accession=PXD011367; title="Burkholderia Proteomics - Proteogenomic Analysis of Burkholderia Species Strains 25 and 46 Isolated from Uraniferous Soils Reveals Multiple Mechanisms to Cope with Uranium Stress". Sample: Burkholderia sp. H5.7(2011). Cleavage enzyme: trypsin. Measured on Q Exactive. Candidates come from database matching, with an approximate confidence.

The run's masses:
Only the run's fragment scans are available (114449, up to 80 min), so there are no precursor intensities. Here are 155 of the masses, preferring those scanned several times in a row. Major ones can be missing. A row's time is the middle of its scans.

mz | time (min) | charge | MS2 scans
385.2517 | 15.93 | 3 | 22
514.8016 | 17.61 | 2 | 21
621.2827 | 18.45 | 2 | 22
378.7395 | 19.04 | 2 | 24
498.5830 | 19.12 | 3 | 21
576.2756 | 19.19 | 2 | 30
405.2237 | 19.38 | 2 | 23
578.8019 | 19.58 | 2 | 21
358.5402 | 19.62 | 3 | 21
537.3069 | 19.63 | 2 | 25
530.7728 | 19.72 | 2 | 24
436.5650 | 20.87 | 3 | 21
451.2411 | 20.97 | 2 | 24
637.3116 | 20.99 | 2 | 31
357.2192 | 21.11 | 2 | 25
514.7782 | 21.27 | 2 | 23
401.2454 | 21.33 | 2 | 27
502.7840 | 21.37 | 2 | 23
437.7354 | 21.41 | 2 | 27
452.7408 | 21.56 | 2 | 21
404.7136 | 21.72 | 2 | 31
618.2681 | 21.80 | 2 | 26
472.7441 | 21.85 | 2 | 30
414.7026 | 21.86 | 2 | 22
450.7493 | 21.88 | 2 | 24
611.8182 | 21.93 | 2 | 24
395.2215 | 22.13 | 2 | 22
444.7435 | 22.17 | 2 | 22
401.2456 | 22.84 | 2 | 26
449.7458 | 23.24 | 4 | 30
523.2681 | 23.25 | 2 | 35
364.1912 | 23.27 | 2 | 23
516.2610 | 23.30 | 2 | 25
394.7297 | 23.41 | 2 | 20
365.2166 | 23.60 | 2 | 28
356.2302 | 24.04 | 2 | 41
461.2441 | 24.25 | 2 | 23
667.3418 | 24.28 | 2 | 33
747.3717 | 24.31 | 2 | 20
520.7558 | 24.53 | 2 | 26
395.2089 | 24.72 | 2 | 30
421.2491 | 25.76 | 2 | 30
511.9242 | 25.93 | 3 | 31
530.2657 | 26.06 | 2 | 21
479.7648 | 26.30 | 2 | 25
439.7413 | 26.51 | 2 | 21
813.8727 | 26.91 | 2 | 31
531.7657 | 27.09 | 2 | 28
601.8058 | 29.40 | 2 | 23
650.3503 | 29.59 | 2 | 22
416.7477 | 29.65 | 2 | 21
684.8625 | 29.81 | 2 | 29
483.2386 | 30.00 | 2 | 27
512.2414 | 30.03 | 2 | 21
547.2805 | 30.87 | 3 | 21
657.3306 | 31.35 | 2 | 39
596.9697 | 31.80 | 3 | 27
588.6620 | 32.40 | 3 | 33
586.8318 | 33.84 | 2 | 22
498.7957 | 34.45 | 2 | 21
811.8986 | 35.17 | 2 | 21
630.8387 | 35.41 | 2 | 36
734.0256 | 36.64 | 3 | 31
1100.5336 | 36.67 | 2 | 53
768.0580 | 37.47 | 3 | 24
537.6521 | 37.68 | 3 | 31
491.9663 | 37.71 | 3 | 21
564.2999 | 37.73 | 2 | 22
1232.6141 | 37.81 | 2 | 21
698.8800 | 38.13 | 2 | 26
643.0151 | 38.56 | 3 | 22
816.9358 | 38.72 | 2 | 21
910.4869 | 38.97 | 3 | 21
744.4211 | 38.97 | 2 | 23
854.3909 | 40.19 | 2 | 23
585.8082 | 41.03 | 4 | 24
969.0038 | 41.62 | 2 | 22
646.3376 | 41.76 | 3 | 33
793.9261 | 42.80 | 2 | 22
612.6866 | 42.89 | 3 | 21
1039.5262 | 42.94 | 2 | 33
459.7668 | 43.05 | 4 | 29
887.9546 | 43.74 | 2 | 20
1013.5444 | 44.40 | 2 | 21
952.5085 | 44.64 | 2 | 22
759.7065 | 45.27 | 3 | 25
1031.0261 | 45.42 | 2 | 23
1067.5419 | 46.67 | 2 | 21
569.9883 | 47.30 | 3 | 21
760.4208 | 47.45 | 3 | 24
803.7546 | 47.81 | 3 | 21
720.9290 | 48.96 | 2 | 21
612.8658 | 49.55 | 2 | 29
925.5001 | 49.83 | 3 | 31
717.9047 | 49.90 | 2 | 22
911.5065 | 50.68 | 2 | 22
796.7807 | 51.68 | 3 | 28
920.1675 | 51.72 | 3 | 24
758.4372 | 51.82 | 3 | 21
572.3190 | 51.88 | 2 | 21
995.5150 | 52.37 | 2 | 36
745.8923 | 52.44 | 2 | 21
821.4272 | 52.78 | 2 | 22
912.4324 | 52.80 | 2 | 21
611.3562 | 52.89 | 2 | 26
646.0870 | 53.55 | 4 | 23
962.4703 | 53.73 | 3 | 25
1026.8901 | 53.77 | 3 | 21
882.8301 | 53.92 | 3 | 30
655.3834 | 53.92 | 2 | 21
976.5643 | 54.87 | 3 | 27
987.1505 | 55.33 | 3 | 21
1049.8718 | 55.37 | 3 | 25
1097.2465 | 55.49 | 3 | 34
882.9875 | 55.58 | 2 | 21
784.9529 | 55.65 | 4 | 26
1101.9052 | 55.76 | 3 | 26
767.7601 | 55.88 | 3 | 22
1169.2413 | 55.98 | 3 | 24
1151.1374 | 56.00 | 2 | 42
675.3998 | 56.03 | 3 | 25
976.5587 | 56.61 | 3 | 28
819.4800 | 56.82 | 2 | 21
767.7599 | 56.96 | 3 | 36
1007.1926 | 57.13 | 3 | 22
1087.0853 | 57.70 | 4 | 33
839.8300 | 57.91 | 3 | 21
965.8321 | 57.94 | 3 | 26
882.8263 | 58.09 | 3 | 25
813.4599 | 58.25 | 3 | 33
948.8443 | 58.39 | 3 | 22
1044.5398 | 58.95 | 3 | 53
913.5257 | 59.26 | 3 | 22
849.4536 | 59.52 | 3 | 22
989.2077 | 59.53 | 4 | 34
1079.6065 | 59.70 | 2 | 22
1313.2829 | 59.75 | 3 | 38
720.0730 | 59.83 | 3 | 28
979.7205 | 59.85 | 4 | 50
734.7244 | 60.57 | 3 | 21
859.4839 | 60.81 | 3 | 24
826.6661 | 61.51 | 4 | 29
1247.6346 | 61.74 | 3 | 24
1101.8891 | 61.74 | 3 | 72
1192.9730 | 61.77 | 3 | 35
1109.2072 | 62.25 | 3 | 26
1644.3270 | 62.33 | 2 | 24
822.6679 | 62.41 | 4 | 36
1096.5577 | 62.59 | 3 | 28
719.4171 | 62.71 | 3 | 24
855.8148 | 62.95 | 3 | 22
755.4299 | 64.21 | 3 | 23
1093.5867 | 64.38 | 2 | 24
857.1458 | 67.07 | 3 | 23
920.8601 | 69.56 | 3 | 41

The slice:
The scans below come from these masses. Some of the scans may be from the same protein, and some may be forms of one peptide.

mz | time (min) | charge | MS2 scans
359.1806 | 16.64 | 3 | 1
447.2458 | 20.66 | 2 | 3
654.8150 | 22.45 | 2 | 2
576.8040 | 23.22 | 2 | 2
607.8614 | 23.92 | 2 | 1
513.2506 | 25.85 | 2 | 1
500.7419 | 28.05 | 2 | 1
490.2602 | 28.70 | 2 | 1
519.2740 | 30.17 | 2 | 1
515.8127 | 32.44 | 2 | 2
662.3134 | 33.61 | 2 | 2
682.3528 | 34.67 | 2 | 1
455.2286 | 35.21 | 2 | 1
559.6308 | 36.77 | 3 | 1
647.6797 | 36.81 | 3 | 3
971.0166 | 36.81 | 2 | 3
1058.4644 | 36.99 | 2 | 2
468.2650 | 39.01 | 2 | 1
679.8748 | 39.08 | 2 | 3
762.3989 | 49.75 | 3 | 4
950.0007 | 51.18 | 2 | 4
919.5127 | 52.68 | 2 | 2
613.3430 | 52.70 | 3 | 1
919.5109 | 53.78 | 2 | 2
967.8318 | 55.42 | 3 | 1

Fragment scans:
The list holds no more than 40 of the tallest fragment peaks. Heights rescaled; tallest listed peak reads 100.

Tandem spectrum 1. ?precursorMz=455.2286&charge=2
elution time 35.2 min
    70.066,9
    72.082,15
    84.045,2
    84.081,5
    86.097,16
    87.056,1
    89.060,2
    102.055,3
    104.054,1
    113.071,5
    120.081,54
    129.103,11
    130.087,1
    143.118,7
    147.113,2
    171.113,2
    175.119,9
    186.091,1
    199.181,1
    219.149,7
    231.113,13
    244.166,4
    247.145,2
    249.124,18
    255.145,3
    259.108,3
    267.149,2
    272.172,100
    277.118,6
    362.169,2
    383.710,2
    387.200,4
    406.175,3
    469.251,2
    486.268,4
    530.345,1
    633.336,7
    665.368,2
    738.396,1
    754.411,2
Potential peptides:
#1 EFFVDPR 99%
From: Multidrug transporter (WJ35_14055, A0A1B4LFW1, Burkholderia ubonensis)
Labelled peaks: y1 +R at 175.119, y2 +P at 272.172, y3 +D at 387.200, y4 +V at 486.268, y5 +F at 633.336, b2 +EF at 277.118, y2-17 at 255.145, b2-18 at 259.108, b3-18 at 406.175, a1 at 102.055, a2 at 249.124, internal FV-28 at 219.149, internal FV at 247.145, internal FVD at 362.169, imm. P at 70.066, imm. V at 72.082, imm. E-18 at 84.045, imm. F at 120.081

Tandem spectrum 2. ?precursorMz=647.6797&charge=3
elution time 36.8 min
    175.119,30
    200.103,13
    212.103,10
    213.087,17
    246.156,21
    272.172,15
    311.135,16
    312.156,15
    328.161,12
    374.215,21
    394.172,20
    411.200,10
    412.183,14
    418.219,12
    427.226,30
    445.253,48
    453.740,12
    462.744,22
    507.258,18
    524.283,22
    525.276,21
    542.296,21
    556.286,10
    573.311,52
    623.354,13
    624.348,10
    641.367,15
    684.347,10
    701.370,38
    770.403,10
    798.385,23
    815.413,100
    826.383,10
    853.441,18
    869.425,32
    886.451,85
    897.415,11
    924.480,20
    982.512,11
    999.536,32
Potential peptides:
#1 QAQTIVETALANQQAQAR 99%
From: Multidrug transporter (WJ35_14055, A0A1B4LFW1, Burkholderia ubonensis)
Labelled peaks: y1 +R at 175.119, y2 +A at 246.156, y3 +Q at 374.215, y4 +A at 445.253, y5 +Q at 573.311, y6 +Q at 701.370, y7 +N at 815.413, y8 +A at 886.451, y9 +L at 999.536, b2 +QA at 200.103, b3 +Q at 328.161, b5 +TI at 542.296, b6 +V at 641.367, b7 +E at 770.403, y5-17 at 556.286, y6-17 at 684.347, y7-17 at 798.385, y8-17 at 869.425, y9-17 at 982.512, b3-17 at 311.135, b4-18 at 411.200, b4-17 at 412.183, b5-18 at 524.283, b6-18 at 623.354, b8-18 at 853.441, b9-18 at 924.480

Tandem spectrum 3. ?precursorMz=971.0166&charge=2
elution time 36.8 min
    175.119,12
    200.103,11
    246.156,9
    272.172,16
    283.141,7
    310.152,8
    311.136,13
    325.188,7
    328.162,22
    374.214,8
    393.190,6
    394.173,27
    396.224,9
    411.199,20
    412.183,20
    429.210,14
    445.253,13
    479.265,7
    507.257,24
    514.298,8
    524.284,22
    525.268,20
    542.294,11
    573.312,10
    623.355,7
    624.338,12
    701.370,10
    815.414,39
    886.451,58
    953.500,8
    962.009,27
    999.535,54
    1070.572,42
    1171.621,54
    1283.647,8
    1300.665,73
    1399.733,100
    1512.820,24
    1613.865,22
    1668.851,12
Same neutral mass as scan 2, at another charge and at about the same time. Recurring here: that scan's y2, y3, y4, y5, y6, y7, y8 and y9.
Potential peptides:
#1 QAQTIVETALANQQAQAR 99%
From: Multidrug transporter (WJ35_14055, A0A1B4LFW1, Burkholderia ubonensis)
Labelled peaks: y1 +R at 175.119, y2 +A at 246.156, y3 +Q at 374.214, y4 +A at 445.253, y5 +Q at 573.312, y6 +Q at 701.370, y7 +N at 815.414, y8 +A at 886.451, y9 +L at 999.535, y10 +A at 1070.572, y11 +T at 1171.621, y12 +E at 1300.665, y13 +V at 1399.733, y14 +I at 1512.820, y15 +T at 1613.865, b2 +QA at 200.103, b3 +Q at 328.162, b4 +T at 429.210, b5 +I at 542.294, y12-17 at 1283.647, b3-18 at 310.152, b3-17 at 311.136, b4-18 at 411.199, b4-17 at 412.183, b5-18 at 524.284, b5-17 at 525.268, b6-18 at 623.355, b6-17 at 624.338, a5 at 514.298, prec-18^2 at 962.009

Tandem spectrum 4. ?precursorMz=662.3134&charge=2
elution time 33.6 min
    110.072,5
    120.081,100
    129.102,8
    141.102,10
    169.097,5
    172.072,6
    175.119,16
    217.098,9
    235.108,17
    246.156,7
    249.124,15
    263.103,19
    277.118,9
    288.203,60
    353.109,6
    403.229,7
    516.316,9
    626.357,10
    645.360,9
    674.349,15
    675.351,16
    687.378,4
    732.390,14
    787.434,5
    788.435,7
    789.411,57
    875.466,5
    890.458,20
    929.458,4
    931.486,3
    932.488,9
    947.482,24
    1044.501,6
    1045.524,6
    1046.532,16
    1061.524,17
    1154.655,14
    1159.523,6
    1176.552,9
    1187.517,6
Potential peptides:
#1 FDNGTGSELDLR 99%
From: Multidrug transporter (WJ35_14055, A0A1B4LFW1, Burkholderia ubonensis)
Labelled peaks: y1 +R at 175.119, y2 +L at 288.203, y3 +D at 403.229, y4 +L at 516.316, y5 +E at 645.360, y6 +S at 732.390, y7 +G at 789.411, y8 +T at 890.458, y9 +G at 947.482, y10 +N at 1061.524, y11 +D at 1176.552, b2 +FD at 263.103, y10-17 at 1044.501, y11-17 at 1159.523, a2 at 235.108, internal NG at 172.072, imm. F at 120.081

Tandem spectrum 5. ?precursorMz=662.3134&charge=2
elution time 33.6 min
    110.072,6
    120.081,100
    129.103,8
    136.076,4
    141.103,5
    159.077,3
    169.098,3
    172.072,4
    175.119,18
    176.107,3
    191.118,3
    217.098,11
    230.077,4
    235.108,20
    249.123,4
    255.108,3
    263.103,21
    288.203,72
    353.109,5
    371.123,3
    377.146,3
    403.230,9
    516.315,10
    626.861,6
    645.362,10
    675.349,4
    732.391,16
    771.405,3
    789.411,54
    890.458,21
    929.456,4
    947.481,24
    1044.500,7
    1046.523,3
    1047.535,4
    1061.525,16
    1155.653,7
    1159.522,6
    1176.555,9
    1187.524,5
The same precursor as scan 4 and at about the same time. Recurring here: scan 4's y4, y5, y6, y7, y8, y9, y10 and y11.
Potential peptides:
#1 FDNGTGSELDLR 99%
From: Multidrug transporter (WJ35_14055, A0A1B4LFW1, Burkholderia ubonensis)
Labelled peaks: y1 +R at 175.119, y2 +L at 288.203, y3 +D at 403.230, y4 +L at 516.315, y5 +E at 645.362, y6 +S at 732.391, y7 +G at 789.411, y8 +T at 890.458, y9 +G at 947.481, y10 +N at 1061.525, y11 +D at 1176.555, b2 +FD at 263.103, b3 +N at 377.146, y7-18 at 771.405, y10-17 at 1044.500, y11-17 at 1159.522, a2 at 235.108, internal GT at 159.077, internal NG at 172.072, internal DN at 230.077, imm. F at 120.081

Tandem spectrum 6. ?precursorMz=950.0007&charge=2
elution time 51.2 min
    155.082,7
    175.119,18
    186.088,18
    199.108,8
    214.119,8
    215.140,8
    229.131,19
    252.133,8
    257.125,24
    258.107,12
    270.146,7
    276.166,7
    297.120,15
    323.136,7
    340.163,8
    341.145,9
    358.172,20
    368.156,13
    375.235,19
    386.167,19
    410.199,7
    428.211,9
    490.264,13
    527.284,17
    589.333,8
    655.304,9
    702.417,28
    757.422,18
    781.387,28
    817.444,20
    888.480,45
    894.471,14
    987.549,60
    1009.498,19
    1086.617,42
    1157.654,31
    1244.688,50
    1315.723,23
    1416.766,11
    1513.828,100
Potential peptides:
#1 GAGAEPTASAVVADLVDVTR 99%
From: Homoserine dehydrogenase (BW685_05075, A0A1R1JGY5, Burkholderia ubonensis)
Labelled peaks: y1 +R at 175.119, y2 +T at 276.166, y3 +V at 375.235, y4 +D at 490.264, y5 +V at 589.333, y6 +L at 702.417, y7 +D at 817.444, y8 +A at 888.480, y9 +V at 987.549, y10 +V at 1086.617, y11 +A at 1157.654, y12 +S at 1244.688, y13 +A at 1315.723, y14 +T at 1416.766, y15 +P at 1513.828, y15^2 at 757.422, b3 +GAG at 186.088, b4 +A at 257.125, b5 +E at 386.167, b8 +PTA at 655.304, b5-18 at 368.156, a4 at 229.131, a5 at 358.172, internal PT at 199.108, internal PTA-18 at 252.133, internal GAE at 258.107, internal PTA at 270.146, internal PTASAV at 527.284

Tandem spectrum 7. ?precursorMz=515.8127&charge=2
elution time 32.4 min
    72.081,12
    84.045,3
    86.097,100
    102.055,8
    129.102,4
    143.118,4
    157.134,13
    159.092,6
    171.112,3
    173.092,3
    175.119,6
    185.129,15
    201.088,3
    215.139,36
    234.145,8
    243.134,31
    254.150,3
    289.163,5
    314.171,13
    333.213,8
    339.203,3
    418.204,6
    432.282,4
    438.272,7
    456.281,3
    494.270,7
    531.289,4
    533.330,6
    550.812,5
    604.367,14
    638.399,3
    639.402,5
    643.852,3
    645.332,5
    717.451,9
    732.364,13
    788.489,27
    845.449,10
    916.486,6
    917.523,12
Potential peptides:
#1 IEALATVVSK 99%
From: Homoserine dehydrogenase (BW685_05075, A0A1R1JGY5, Burkholderia ubonensis)
Labelled peaks: y2 +SK at 234.145, y3 +V at 333.213, y4 +V at 432.282, y5 +T at 533.330, y6 +A at 604.367, y7 +L at 717.451, y8 +A at 788.489, y9 +E at 917.523, b2 +IE at 243.134, b3 +A at 314.171, y1-18 at 129.102, a2 at 215.139, internal AL-28 at 157.134, internal AT at 173.092, internal AL at 185.129, internal EA at 201.088, imm. V at 72.081, imm. E-18 at 84.045, imm. L/I at 86.097, imm. E at 102.055

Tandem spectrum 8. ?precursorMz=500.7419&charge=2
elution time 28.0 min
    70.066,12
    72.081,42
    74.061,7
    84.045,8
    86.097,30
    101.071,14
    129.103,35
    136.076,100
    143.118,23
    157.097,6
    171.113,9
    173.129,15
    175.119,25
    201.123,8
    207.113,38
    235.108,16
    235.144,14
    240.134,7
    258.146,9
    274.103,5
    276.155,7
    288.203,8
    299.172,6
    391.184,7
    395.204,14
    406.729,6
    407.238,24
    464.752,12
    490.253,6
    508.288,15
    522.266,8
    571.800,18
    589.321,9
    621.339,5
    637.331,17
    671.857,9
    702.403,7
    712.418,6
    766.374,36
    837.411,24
Potential peptides:
#1 YAEELGYR 99%
From: Homoserine dehydrogenase (BW685_05075, A0A1R1JGY5, Burkholderia ubonensis)
Labelled peaks: y1 +R at 175.119, y3 +GY at 395.204, y4 +L at 508.288, y5 +E at 637.331, y6 +E at 766.374, y7 +A at 837.411, b2 +YA at 235.108, a2 at 207.113, imm. E-18 at 84.045, imm. L/I at 86.097, imm. Y at 136.076
Probable second peptide in the scan: AVQIVVDEK, 2+, precursor 500.79. Ions: b2 at 171.113, y2 at 276.155, b3 at 299.172, y3 at 391.184, y4 at 490.253, y5 at 589.321, y6 at 702.403

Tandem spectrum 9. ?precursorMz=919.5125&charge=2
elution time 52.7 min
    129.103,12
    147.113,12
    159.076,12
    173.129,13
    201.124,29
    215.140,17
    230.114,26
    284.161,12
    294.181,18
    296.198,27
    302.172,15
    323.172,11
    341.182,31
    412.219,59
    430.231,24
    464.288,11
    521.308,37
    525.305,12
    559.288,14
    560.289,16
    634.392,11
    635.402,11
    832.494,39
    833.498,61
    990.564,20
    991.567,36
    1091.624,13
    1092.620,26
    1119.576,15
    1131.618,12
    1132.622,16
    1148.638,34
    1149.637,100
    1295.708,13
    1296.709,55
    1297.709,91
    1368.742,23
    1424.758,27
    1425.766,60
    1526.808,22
Potential peptides:
#1 ISLTGAFGTASPTLGGLFK 99%
From: Multidrug transporter (WJ35_14055, A0A1B4LFW1, Burkholderia ubonensis)
Labelled peaks: y1 +K at 147.113, y2 +F at 294.181, y4 +GL at 464.288, y5 +G at 521.308, y6 +L at 634.392, y8 +PT at 832.494, y10 +AS at 990.564, y12 +GT at 1148.638, y13 +F at 1295.708, b2 +IS at 201.124, y1-18 at 129.103, b3-18 at 296.198, b6-18 at 525.305, a2 at 173.129, internal TGA at 230.114, internal SLT-18 at 284.161, internal SLT at 302.172

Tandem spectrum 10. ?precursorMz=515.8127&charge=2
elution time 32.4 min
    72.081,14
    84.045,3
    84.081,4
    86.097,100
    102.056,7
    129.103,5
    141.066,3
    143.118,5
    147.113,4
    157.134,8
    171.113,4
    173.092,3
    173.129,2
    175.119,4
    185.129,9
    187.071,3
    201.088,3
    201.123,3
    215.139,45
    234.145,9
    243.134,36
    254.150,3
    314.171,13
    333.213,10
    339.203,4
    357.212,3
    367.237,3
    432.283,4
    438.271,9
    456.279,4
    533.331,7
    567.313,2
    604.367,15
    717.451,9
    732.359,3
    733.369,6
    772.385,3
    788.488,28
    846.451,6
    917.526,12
Same precursor as scan 7 and at about the same time. The peaks in common include scan 7's y2, y3, y4, y5, y6, y7, y8 and y9.
Potential peptides:
#1 IEALATVVSK 99%
From: Homoserine dehydrogenase (BW685_05075, A0A1R1JGY5, Burkholderia ubonensis)
Labelled peaks: y1 +K at 147.113, y2 +S at 234.145, y3 +V at 333.213, y4 +V at 432.283, y5 +T at 533.331, y6 +A at 604.367, y7 +L at 717.451, y8 +A at 788.488, y9 +E at 917.526, b2 +IE at 243.134, b3 +A at 314.171, y1-18 at 129.103, a2 at 215.139, internal AL-28 at 157.134, internal AT at 173.092, internal TV-28 at 173.129, internal AL at 185.129, internal EA at 201.088, internal TV at 201.123, internal ALAT at 357.212, imm. V at 72.081, imm. E-18 at 84.045, imm. K-17 at 84.081, imm. L/I at 86.097, imm. E at 102.056

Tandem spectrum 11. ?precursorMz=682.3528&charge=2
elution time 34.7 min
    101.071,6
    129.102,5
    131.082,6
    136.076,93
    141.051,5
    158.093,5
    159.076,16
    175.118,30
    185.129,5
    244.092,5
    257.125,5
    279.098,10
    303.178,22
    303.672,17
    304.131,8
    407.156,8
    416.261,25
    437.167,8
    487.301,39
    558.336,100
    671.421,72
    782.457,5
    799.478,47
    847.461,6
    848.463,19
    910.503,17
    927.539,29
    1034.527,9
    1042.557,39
Potential peptides:
#1 GTYDQQIAALQR 99%
From: Multidrug transporter (WJ35_14055, A0A1B4LFW1, Burkholderia ubonensis)
Labelled peaks: y1 +R at 175.118, y2 +Q at 303.178, y3 +L at 416.261, y4 +A at 487.301, y5 +A at 558.336, y6 +I at 671.421, y7 +Q at 799.478, y8 +Q at 927.539, y9 +D at 1042.557, b2 +GT at 159.076, b4 +YD at 437.167, y1-17 at 158.093, y7-17 at 782.457, y8-17 at 910.503, b3-18 at 304.131, a2 at 131.082, internal IA at 185.129, internal DQ at 244.092, internal QQ at 257.125, internal YD at 279.098, internal YDQ at 407.156, imm. Q at 101.071, imm. Y at 136.076

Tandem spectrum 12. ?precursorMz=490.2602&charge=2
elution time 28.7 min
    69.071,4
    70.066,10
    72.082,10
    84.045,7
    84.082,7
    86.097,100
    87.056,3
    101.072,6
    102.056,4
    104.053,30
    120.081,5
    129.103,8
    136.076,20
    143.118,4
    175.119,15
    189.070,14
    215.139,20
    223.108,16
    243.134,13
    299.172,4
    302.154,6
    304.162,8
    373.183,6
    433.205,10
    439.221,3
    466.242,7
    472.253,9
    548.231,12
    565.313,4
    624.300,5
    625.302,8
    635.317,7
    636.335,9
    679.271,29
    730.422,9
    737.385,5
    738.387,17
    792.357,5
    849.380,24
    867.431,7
Potential peptides:
#1 IEIANYEK 90%
From: Multidrug transporter (WJ35_14055, A0A1B4LFW1, Burkholderia ubonensis)
Labelled peaks: y3 +YEK at 439.221, y5 +AN at 624.300, y6 +I at 737.385, b2 +IE at 243.134, y1-18 at 129.103, a2 at 215.139, internal IAN at 299.172, imm. E-18 at 84.045, imm. K-17 at 84.082, imm. L/I at 86.097, imm. N at 87.056, imm. E at 102.056, imm. Y at 136.076
Probable second peptide in the scan: RTDVYAQAVYQR, 3+, precursor 490.59. Ions: y1 at 175.119, b3 at 373.183, y3 at 466.242, b4 at 472.253, y4 at 565.313, b5 at 635.317

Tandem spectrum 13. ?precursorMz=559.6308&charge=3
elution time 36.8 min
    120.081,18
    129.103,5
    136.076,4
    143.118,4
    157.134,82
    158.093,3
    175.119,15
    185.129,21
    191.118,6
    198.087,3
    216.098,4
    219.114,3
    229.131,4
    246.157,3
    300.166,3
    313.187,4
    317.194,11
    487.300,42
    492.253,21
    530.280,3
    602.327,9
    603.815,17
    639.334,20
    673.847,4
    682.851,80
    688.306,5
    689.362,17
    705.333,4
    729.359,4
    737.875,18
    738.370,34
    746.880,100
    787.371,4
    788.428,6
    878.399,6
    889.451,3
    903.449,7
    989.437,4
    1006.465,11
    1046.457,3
Potential peptides:
#1 AIQSAFRDVSDGLAAR 99%
From: a variant or close relative of Multidrug transporter (WJ35_14055, A0A1B4LFW1, Burkholderia ubonensis)
Labelled peaks: y1 +R at 175.119, y2 +A at 246.157, y3 +A at 317.194, y5 +GL at 487.300, y6 +D at 602.327, y7 +S at 689.362, y8 +V at 788.428, y9 +D at 903.449, y10^2 +R at 530.280, y11^2 +F at 603.815, y12^2 +A at 639.334, y13^2 +S at 682.851, y14^2 +Q at 746.880, b2 +AI at 185.129, b3 +Q at 313.187, b8 at 889.451, y1-17 at 158.093, y2-17 at 229.131, y3-17 at 300.166, y13-18^2 at 673.847, y14-18^2 at 737.875, y14-17^2 at 738.370, a2 at 157.134, internal AF-28 at 191.118, internal QS-18 at 198.087, internal QS at 216.098, internal AF at 219.114, imm. F at 120.081

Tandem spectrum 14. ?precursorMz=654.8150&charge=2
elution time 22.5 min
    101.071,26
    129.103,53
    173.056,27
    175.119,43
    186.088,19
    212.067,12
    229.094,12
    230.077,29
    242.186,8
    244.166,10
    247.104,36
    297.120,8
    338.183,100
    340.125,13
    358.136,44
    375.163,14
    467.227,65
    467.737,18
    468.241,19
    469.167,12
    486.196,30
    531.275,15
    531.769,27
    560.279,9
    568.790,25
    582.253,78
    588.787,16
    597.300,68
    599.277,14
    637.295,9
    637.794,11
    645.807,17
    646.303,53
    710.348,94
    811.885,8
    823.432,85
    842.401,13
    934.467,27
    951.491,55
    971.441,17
Potential peptides:
#1 DGGQQLKDEYR 99%
From: Maleylacetoacetate isomerase (WJ35_13010, A0A108CBV7, Burkholderia ubonensis)
Labelled peaks: y1 +R at 175.119, y2 +Y at 338.183, y3 +E at 467.227, y4 +D at 582.253, y5 +K at 710.348, y6 +L at 823.432, y7 +Q at 951.491, y9^2 +GQ at 568.790, y10^2 +G at 597.300, b2 +DG at 173.056, b3 +G at 230.077, b4 +Q at 358.136, b5 +Q at 486.196, b6 +L at 599.277, b8 +KD at 842.401, b9 +E at 971.441, y7-17 at 934.467, y7-17^2 at 467.737, y8-18^2 at 531.275, y8-17^2 at 531.769, y9-17^2 at 560.279, y10-17^2 at 588.787, b3-18 at 212.067, b4-18 at 340.125, b5-17 at 469.167, prec-18^2 at 645.807, prec-17^2 at 646.303, internal GQ at 186.088, internal LK at 242.186, imm. Q at 101.071, y7-17^2+i at 468.241

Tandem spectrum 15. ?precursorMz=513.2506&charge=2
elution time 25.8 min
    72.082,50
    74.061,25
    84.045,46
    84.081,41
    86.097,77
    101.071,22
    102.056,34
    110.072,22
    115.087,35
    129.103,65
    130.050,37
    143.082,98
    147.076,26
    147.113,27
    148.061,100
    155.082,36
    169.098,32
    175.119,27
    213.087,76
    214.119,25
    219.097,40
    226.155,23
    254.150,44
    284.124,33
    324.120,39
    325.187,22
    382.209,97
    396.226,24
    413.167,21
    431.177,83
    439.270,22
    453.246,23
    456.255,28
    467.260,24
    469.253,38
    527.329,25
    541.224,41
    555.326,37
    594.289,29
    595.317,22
Potential peptides:
#1 AAAPGVQPDAE 99%
From: Maleylacetoacetate isomerase (WJ35_13010, A0A108CBV7, Burkholderia ubonensis)
Labelled peaks: y1 +E at 148.061, y2 +A at 219.097, y4 +PD at 431.177, b2 +AA at 143.082, b3 +A at 214.119, b6 +PGV at 467.260, b7 +Q at 595.317, y1-18 at 130.050, y4-18 at 413.167, y5-18 at 541.224, a2 at 115.087, internal PGV at 254.150, internal PDA at 284.124, internal VQP at 325.187, internal PGVQ at 382.209, internal PGVQPD at 594.289, imm. V at 72.082, imm. E-18 at 84.045, imm. Q at 101.071, imm. E at 102.056

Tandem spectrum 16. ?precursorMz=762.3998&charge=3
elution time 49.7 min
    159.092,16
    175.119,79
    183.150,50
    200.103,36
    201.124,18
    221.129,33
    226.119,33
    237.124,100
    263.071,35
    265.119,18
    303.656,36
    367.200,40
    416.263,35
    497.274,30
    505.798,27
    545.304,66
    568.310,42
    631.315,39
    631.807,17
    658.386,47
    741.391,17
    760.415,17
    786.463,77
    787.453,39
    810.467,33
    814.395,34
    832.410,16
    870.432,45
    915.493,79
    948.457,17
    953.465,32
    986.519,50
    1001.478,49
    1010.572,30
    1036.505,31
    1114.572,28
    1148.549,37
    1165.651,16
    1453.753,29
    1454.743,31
Potential peptides:
#1 TYPSLAQAPIEQAEQLEQLR 90%
From: 3-deoxy-manno-octulosonate cytidylyltransferase (kdsB, A0ABD6Q3E8, Burkholderia ubonensis)
Labelled peaks: y1 +R at 175.119, y3 +QL at 416.263, y4 +E at 545.304, y5 +L at 658.386, y7 +EQ at 915.493, y8 +A at 986.519, y9 +Q at 1114.572, y12 +PIE at 1453.753, b2 +TY at 265.119, b8 at 832.410, b8-18 at 814.395, a2 at 237.124, internal PSLAQ at 497.274, internal PSLAQA at 568.310

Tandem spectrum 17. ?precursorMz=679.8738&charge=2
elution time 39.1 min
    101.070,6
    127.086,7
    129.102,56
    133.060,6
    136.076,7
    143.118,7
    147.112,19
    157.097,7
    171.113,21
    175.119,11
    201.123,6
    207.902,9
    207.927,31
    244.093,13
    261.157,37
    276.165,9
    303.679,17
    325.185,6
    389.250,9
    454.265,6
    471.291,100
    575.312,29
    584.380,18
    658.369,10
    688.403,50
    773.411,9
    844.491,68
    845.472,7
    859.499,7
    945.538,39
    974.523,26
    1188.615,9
Potential peptides:
#1 VADQTGVLADITR 99%
From: Homoserine dehydrogenase (BW685_05075, A0A1R1JGY5, Burkholderia ubonensis)
Labelled peaks: y1 +R at 175.119, y2 +T at 276.165, y3 +I at 389.250, y5 +AD at 575.312, y6 +L at 688.403, y8 +GV at 844.491, y9 +T at 945.538, y11 +DQ at 1188.615, b2 +VA at 171.113, a2 at 143.118, imm. Q at 101.070

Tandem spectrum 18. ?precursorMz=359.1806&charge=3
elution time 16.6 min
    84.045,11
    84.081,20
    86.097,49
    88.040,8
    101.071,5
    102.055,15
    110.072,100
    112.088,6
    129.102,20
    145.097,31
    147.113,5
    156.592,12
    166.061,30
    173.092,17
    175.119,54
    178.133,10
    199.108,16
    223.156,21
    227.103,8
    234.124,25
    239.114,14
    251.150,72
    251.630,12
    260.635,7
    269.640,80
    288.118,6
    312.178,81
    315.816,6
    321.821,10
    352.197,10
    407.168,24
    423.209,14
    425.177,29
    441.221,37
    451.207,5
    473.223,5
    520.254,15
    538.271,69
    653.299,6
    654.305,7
Potential peptides:
#1 LHTADPEHR 99%
From: Homoserine dehydrogenase (BW685_05075, A0A1R1JGY5, Burkholderia ubonensis)
Labelled peaks: y1 +R at 175.119, y2 +H at 312.178, y2^2 at 156.592, y3 +E at 441.221, y4^2 +P at 269.640, y5 +D at 653.299, b2 +LH at 251.150, b3 +T at 352.197, b8^2 at 451.207, y3-18 at 423.209, y4-18^2 at 260.635, b5-18 at 520.254, a2 at 223.156, prec^2 at 538.271, internal TA-28 at 145.097, internal TA at 173.092, internal PE-28 at 199.108, internal PE at 227.103, internal HT at 239.114, internal TAD at 288.118, internal HTAD at 425.177, imm. E-18 at 84.045, imm. L/I at 86.097, imm. D at 88.040, imm. E at 102.055, imm. H at 110.072, imm. R-17 at 112.088

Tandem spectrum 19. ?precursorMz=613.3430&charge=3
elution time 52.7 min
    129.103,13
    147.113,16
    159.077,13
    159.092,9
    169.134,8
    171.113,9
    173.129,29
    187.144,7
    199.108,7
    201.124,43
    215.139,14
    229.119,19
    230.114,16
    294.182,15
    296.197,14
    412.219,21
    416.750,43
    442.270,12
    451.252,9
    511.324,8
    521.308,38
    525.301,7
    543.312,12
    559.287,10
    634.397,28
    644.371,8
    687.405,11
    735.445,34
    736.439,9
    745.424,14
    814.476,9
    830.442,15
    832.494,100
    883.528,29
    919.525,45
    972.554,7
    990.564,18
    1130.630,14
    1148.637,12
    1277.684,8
Same neutral mass as scan 9, in a different charge state and at about the same time. The peaks in common include scan 9's b2, y1, y2, y5, y6, y8, y10 and y12.
Potential peptides:
#1 ISLTGAFGTASPTLGGLFK 99%
From: Multidrug transporter (WJ35_14055, A0A1B4LFW1, Burkholderia ubonensis)
Labelled peaks: y1 +K at 147.113, y2 +F at 294.182, y5 +GGL at 521.308, y6 +L at 634.397, y7 +T at 735.445, y8 +P at 832.494, y8^2 at 416.750, y9 +S at 919.525, y10 +A at 990.564, y12 +GT at 1148.637, b2 +IS at 201.124, b6 at 543.312, y1-18 at 129.103, y8-18 at 814.476, y10-18 at 972.554, y12-18 at 1130.630, y13-18 at 1277.684, b3-18 at 296.197, b6-18 at 525.301, b9-18 at 830.442, a2 at 173.129, internal TG at 159.077, internal LG at 171.113, internal LT-28 at 187.144, internal PT at 199.108, internal LT at 215.139, internal TGA at 230.114

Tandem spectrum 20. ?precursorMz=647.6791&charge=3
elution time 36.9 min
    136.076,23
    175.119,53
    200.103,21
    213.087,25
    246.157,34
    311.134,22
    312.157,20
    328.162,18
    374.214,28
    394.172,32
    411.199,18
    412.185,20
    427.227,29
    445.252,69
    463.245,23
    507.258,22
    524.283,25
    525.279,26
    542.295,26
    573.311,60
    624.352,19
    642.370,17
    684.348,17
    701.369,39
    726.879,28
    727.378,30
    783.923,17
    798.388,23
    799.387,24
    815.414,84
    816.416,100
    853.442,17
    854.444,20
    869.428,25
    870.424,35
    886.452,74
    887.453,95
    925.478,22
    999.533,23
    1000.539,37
The same precursor as scan 2 and at about the same time. Recurring here: that scan's y2, y3, y4, y5, y6, y7, y8 and y9.
Potential peptides:
#1 QAQTIVETALANQQAQAR 99%
From: Multidrug transporter (WJ35_14055, A0A1B4LFW1, Burkholderia ubonensis)
Labelled peaks: y1 +R at 175.119, y2 +A at 246.157, y3 +Q at 374.214, y4 +A at 445.252, y5 +Q at 573.311, y6 +Q at 701.369, y7 +N at 815.414, y8 +A at 886.452, y9 +L at 999.533, b2 +QA at 200.103, b3 +Q at 328.162, b5 +TI at 542.295, y6-17 at 684.348, y7-17 at 798.388, y8-17 at 869.428, b3-17 at 311.134, b4-18 at 411.199, b4-17 at 412.185, b5-18 at 524.283, b8-18 at 853.442

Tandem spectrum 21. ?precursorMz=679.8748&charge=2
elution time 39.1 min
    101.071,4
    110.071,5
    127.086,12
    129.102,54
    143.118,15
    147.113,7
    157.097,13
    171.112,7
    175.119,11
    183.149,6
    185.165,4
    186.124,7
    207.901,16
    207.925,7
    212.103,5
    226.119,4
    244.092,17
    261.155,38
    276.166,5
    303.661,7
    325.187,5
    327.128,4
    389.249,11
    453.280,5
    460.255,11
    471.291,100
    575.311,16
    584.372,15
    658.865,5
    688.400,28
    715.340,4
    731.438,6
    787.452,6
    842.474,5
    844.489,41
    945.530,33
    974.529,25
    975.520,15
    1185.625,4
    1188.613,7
The same precursor as scan 17 and at about the same time. The peaks in common include scan 17's y1, y2, y3, y5, y6, y8, y9 and y11.
Potential peptides:
#1 VADQTGVLADITR 99%
From: Homoserine dehydrogenase (BW685_05075, A0A1R1JGY5, Burkholderia ubonensis)
Labelled peaks: y1 +R at 175.119, y2 +T at 276.166, y3 +I at 389.249, y5 +AD at 575.311, y6 +L at 688.400, y7 +V at 787.452, y8 +G at 844.489, y9 +T at 945.530, y11 +DQ at 1188.613, b2 +VA at 171.112, a2 at 143.118, imm. Q at 101.071

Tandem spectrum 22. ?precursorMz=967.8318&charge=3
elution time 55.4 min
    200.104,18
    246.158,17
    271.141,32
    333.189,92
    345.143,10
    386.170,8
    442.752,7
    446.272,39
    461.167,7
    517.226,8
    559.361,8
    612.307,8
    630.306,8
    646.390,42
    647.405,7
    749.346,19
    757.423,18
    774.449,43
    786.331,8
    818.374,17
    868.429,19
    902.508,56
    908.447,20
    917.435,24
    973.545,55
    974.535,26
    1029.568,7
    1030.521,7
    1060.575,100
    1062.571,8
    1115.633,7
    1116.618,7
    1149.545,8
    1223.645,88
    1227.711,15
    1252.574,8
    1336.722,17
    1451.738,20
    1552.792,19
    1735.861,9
Potential peptides:
#1 NGVDSYLSVLTAQTDLYSAQQSLISAR as its M+1 isotope 98%
From: Multidrug transporter (WJ35_14055, A0A1B4LFW1, Burkholderia ubonensis)
Labelled peaks: y2 +AR at 246.158, y3 +S at 333.189, y4 +I at 446.272, y5 +L at 559.361, y6 +S at 646.390, y7 +Q at 774.449, y8 +Q at 902.508, y9 +A at 973.545, y10 +S at 1060.575, y11 +Y at 1223.645, y12 +L at 1336.722, y13 +D at 1451.738, y14 +T at 1552.792, b3 +NGV at 271.141, b4 +D at 386.170, b7 +SYL at 749.346, y7-17 at 757.423, y8-18^2 at 442.752, b8-18 at 818.374, b9-18 at 917.435, b10-18 at 1030.521, internal AQ at 200.104, internal QTD at 345.143

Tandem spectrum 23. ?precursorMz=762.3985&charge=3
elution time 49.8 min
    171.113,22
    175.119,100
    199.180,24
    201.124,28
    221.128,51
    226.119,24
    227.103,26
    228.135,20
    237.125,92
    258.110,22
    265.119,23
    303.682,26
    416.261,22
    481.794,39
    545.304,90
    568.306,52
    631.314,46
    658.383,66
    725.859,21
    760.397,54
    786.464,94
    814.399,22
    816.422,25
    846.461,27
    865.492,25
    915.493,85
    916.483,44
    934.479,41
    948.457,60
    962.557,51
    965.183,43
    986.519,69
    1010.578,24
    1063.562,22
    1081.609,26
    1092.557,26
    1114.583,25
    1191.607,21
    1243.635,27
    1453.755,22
The same precursor as scan 16 and at about the same time. Recurring here: scan 16's y1, y3, y4, y5, y7, y8, y9 and y12.
Potential peptides:
#1 TYPSLAQAPIEQAEQLEQLR 99%
From: 3-deoxy-manno-octulosonate cytidylyltransferase (kdsB, A0ABD6Q3E8, Burkholderia ubonensis)
Labelled peaks: y1 +R at 175.119, y3 +QL at 416.261, y4 +E at 545.304, y5 +L at 658.383, y7 +EQ at 915.493, y8 +A at 986.519, y9 +Q at 1114.583, y10 +E at 1243.635, y12 +PI at 1453.755, y19^2 at 1092.557, b2 +TY at 265.119, b8-18 at 814.399, a2 at 237.125, internal SL at 201.124, internal EQ at 258.110, internal PSLAQA at 568.306

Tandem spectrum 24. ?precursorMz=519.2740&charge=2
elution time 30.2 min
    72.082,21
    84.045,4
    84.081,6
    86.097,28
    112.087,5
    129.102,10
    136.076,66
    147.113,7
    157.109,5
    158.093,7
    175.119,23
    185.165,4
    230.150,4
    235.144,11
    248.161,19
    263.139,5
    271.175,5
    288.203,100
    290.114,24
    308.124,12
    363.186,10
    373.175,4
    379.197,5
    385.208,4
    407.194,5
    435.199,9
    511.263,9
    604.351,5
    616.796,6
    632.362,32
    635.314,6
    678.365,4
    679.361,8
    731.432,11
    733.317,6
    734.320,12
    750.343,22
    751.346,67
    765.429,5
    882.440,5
Potential peptides:
#1 RYDLSDLR 99%
From: Multidrug transporter (WJ35_14055, A0A1B4LFW1, Burkholderia ubonensis)
Labelled peaks: y1 +R at 175.119, y2 +L at 288.203, b3 +RYD at 435.199, b5 +LS at 635.314, b6 +D at 750.343, y1-18 at 157.109, y1-17 at 158.093, y2-17 at 271.175, b6-17 at 733.317, imm. L/I at 86.097, imm. R-17 at 112.087, imm. Y at 136.076

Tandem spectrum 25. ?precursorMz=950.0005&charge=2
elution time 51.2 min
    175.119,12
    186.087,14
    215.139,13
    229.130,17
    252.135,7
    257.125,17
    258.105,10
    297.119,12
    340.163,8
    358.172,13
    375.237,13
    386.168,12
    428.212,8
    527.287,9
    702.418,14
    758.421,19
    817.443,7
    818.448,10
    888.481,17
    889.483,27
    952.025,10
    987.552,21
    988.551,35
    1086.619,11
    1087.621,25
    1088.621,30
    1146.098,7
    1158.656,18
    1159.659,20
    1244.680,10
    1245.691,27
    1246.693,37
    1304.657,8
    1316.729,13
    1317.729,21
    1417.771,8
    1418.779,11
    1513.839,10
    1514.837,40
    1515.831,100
The same precursor as scan 6 and at about the same time. Shared peaks include that scan's y3, y6, y7, y8, y9, y10, y12 and y15.
Potential peptides:
#1 GAGAEPTASAVVADLVDVTR 99%
From: Homoserine dehydrogenase (BW685_05075, A0A1R1JGY5, Burkholderia ubonensis)
Labelled peaks: y1 +R at 175.119, y3 +VT at 375.237, y6 +LVD at 702.418, y7 +D at 817.443, y8 +A at 888.481, y9 +V at 987.552, y10 +V at 1086.619, y12 +SA at 1244.680, y15 +PTA at 1513.839, b3 +GAG at 186.087, b4 +A at 257.125, b5 +E at 386.168, a4 at 229.130, a5 at 358.172, internal PTASA at 428.212, internal PTASAV at 527.287

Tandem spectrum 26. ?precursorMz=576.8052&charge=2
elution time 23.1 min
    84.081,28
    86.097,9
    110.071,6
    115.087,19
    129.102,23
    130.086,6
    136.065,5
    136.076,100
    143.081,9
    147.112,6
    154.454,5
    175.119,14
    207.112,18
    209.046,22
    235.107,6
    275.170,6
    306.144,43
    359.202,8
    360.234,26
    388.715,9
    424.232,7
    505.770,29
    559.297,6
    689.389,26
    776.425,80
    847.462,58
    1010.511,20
Potential peptides:
#1 AAYASITDKGR 99%
From: MarR family transcriptional regulator (WS90_08695, A0A118KKP5, Burkholderia cepacia)
Labelled peaks: y1 +R at 175.119, y3 +KG at 360.234, y6 +ITD at 689.389, y7 +S at 776.425, y7^2 at 388.715, y8 +A at 847.462, y8^2 at 424.232, y9 +Y at 1010.511, y9^2 at 505.770, b2 +AA at 143.081, b3 +Y at 306.144, a2 at 115.087, internal AY-28 at 207.112, internal AY at 235.107, imm. K-17 at 84.081, imm. L/I at 86.097, imm. Y at 136.076

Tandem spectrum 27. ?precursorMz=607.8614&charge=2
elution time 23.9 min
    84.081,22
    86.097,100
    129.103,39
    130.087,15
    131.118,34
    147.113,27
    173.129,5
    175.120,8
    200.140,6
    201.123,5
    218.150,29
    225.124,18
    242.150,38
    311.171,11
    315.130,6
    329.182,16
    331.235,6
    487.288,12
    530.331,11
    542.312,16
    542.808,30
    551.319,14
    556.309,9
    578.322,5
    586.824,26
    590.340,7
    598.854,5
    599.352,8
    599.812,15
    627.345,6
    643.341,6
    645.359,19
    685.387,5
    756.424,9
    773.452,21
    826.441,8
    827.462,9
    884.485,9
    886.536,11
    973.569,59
Potential peptides:
#1 LQSLKDQALAK 50%
#2 IQSLKDQALAK 50%
The I/L forms fit the peaks equally well.
From: Multidrug transporter (WJ35_14055, A0A1B4LFW1, Burkholderia ubonensis)
Labelled peaks under the best match: y1 +K at 147.113, y2 +A at 218.150, y3 +L at 331.235, y5 +QA at 530.331, y6 +D at 645.359, y7 +K at 773.452, y8 +L at 886.536, y9 +S at 973.569, y9^2 at 487.288, y10^2 +Q at 551.319, b2 +LQ at 242.150, b3 +S at 329.182, b6 +LKD at 685.387, b8 +QA at 884.485, y1-18 at 129.103, y1-17 at 130.087, y2-18 at 200.140, y2-17 at 201.123, y6-18 at 627.345, y7-17 at 756.424, y10-18^2 at 542.312, y10-17^2 at 542.808, b2-17 at 225.124, b3-18 at 311.171, prec-18^2 at 598.854, prec-17^2 at 599.352, internal DQA at 315.130, imm. K-17 at 84.081, imm. L/I at 86.097

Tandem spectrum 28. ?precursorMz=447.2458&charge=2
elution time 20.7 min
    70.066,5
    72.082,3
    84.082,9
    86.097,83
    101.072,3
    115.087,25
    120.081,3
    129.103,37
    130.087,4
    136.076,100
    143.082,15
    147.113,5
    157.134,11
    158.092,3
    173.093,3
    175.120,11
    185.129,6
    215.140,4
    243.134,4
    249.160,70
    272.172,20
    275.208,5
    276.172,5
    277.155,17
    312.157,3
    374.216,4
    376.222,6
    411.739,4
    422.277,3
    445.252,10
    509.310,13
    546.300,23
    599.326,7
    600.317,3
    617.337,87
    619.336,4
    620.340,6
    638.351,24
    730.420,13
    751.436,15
Potential peptides:
#1 YLATAQAR 99%
From: Multidrug transporter (WJ35_14055, A0A1B4LFW1, Burkholderia ubonensis)
Labelled peaks: y1 +R at 175.120, y3 +QA at 374.216, y4 +A at 445.252, y5 +T at 546.300, y6 +A at 617.337, y7 +L at 730.420, b2 +YL at 277.155, y1-17 at 158.092, y6-18 at 599.326, y6-17 at 600.317, a2 at 249.160, internal LA-28 at 157.134, internal AT at 173.093, internal LA at 185.129, imm. L/I at 86.097, imm. Q at 101.072, imm. Y at 136.076
Probable second peptide in the scan: AAIESFKK, 2+, precursor 447.26. Ions: b2 at 143.082, y1 at 147.113, y2 at 275.208, y3 at 422.277, y4 at 509.310, y5 at 638.351, y6 at 751.436

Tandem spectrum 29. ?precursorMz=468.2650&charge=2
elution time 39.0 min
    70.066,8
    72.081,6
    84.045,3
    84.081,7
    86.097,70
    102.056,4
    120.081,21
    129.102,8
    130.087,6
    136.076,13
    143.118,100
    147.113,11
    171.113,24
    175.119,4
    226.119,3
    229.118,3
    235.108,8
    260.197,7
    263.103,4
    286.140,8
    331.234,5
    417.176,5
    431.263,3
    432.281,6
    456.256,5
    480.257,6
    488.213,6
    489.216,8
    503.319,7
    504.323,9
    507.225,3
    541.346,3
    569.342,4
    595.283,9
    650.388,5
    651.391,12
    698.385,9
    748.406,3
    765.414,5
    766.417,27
Potential peptides:
#1 GLDFATALK 99%
From: Homoserine dehydrogenase (BW685_05075, A0A1R1JGY5, Burkholderia ubonensis)
Labelled peaks: y1 +K at 147.113, y2 +L at 260.197, y3 +A at 331.234, y4 +T at 432.281, y5 +A at 503.319, y6 +F at 650.388, y7 +D at 765.414, b2 +GL at 171.113, b3 +D at 286.140, y1-18 at 129.102, y1-17 at 130.087, a2 at 143.118, internal LD at 229.118, internal DF-28 at 235.108, internal DF at 263.103, imm. K-17 at 84.081, imm. L/I at 86.097, imm. F at 120.081
Probable second peptide in the scan: RIEGLEIDAFSR, 3+, precursor 469.25. Ions: y1 at 175.119, b4 at 456.256, y4 at 480.257, b5 at 569.342, y5 at 595.283, b6 at 698.385

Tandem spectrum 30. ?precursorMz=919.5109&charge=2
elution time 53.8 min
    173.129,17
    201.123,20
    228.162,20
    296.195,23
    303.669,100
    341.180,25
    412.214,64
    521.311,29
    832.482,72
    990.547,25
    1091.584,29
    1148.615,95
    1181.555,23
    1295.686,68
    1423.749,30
The same neutral mass as scan 19, at another charge. Shared peaks include that scan's b2, y5, y8, y10 and y12.
Potential peptides:
#1 ISLTGAFGTASPTLGGLFK 90%
From: Multidrug transporter (WJ35_14055, A0A1B4LFW1, Burkholderia ubonensis)
Labelled peaks: y5 at 521.311, y8 +PTL at 832.482, y10 +AS at 990.547, y11 +T at 1091.584, y12 +G at 1148.615, y13 +F at 1295.686, y15 +GA at 1423.749, b2 +IS at 201.123, b3-18 at 296.195, a2 at 173.129

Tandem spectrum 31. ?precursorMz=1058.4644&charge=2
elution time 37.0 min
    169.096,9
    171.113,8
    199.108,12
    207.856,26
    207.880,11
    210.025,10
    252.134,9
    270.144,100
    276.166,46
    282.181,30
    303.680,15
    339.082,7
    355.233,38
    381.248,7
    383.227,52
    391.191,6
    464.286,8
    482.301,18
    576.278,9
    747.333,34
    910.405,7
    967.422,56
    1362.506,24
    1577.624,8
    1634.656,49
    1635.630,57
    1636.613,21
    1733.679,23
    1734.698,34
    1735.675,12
Potential peptides: no reliable match

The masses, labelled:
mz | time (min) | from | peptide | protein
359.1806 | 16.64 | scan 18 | LHTADPEHR | Homoserine dehydrogenase (A0A1R1JGY5)
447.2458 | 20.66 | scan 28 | YLATAQAR | Multidrug transporter (A0A1B4LFW1)
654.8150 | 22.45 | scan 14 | DGGQQLKDEYR | Maleylacetoacetate isomerase (A0A108CBV7)
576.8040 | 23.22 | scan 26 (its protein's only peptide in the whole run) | AAYASITDKGR | MarR family transcriptional regulator (A0A118KKP5) (rests on one peptide)
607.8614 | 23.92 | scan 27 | LQSLKDQALAK (I or L uncertain) | Multidrug transporter (A0A1B4LFW1)
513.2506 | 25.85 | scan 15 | AAAPGVQPDAE | Maleylacetoacetate isomerase (A0A108CBV7)
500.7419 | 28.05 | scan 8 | YAEELGYR | Homoserine dehydrogenase (A0A1R1JGY5)
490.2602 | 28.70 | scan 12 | IEIANYEK | Multidrug transporter (A0A1B4LFW1)
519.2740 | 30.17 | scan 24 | RYDLSDLR | Multidrug transporter (A0A1B4LFW1)
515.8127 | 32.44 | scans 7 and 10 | IEALATVVSK | Homoserine dehydrogenase (A0A1R1JGY5)
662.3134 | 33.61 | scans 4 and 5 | FDNGTGSELDLR | Multidrug transporter (A0A1B4LFW1)
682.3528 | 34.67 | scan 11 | GTYDQQIAALQR | Multidrug transporter (A0A1B4LFW1)
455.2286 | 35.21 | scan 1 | EFFVDPR | Multidrug transporter (A0A1B4LFW1)
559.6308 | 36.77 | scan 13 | AIQSAFRDVSDGLAAR | a variant or close relative of Multidrug transporter (A0A1B4LFW1)
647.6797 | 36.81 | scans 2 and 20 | QAQTIVETALANQQAQAR | Multidrug transporter (A0A1B4LFW1)
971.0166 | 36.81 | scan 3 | QAQTIVETALANQQAQAR | Multidrug transporter (A0A1B4LFW1)
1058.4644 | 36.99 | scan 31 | not assigned | -
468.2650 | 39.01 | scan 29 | GLDFATALK | Homoserine dehydrogenase (A0A1R1JGY5)
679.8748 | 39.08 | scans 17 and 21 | VADQTGVLADITR | Homoserine dehydrogenase (A0A1R1JGY5)
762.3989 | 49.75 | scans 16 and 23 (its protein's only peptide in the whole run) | TYPSLAQAPIEQAEQLEQLR | kdsB (rests on one peptide)
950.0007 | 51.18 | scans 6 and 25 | GAGAEPTASAVVADLVDVTR | Homoserine dehydrogenase (A0A1R1JGY5)
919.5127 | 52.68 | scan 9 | ISLTGAFGTASPTLGGLFK | Multidrug transporter (A0A1B4LFW1)
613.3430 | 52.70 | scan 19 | ISLTGAFGTASPTLGGLFK | Multidrug transporter (A0A1B4LFW1)
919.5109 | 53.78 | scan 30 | ISLTGAFGTASPTLGGLFK | Multidrug transporter (A0A1B4LFW1)
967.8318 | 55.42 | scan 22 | NGVDSYLSVLTAQTDLYSAQQSLISAR as its M+1 isotope | Multidrug transporter (A0A1B4LFW1)

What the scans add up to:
- Scans 1, 2, 3, 4, 5, 9, 11, 12, 13, 19, 20, 22, 24, 27, 28 and 30: 11 peptides of Multidrug transporter (WJ35_14055, A0A1B4LFW1, Burkholderia ubonensis) or of its close relatives.
- Scans 6, 7, 8, 10, 17, 18, 21, 25 and 29: 6 peptides of Homoserine dehydrogenase (BW685_05075, A0A1R1JGY5, Burkholderia ubonensis). These scans cover residues 176-184, 241-248, 303-331, 363-375 and 423-432 of its 442 residues.
- Scans 14 and 15: 2 peptides of Maleylacetoacetate isomerase (WJ35_13010, A0A108CBV7, Burkholderia ubonensis). These scans cover residues 36-46 and 204-214 of its 214 residues.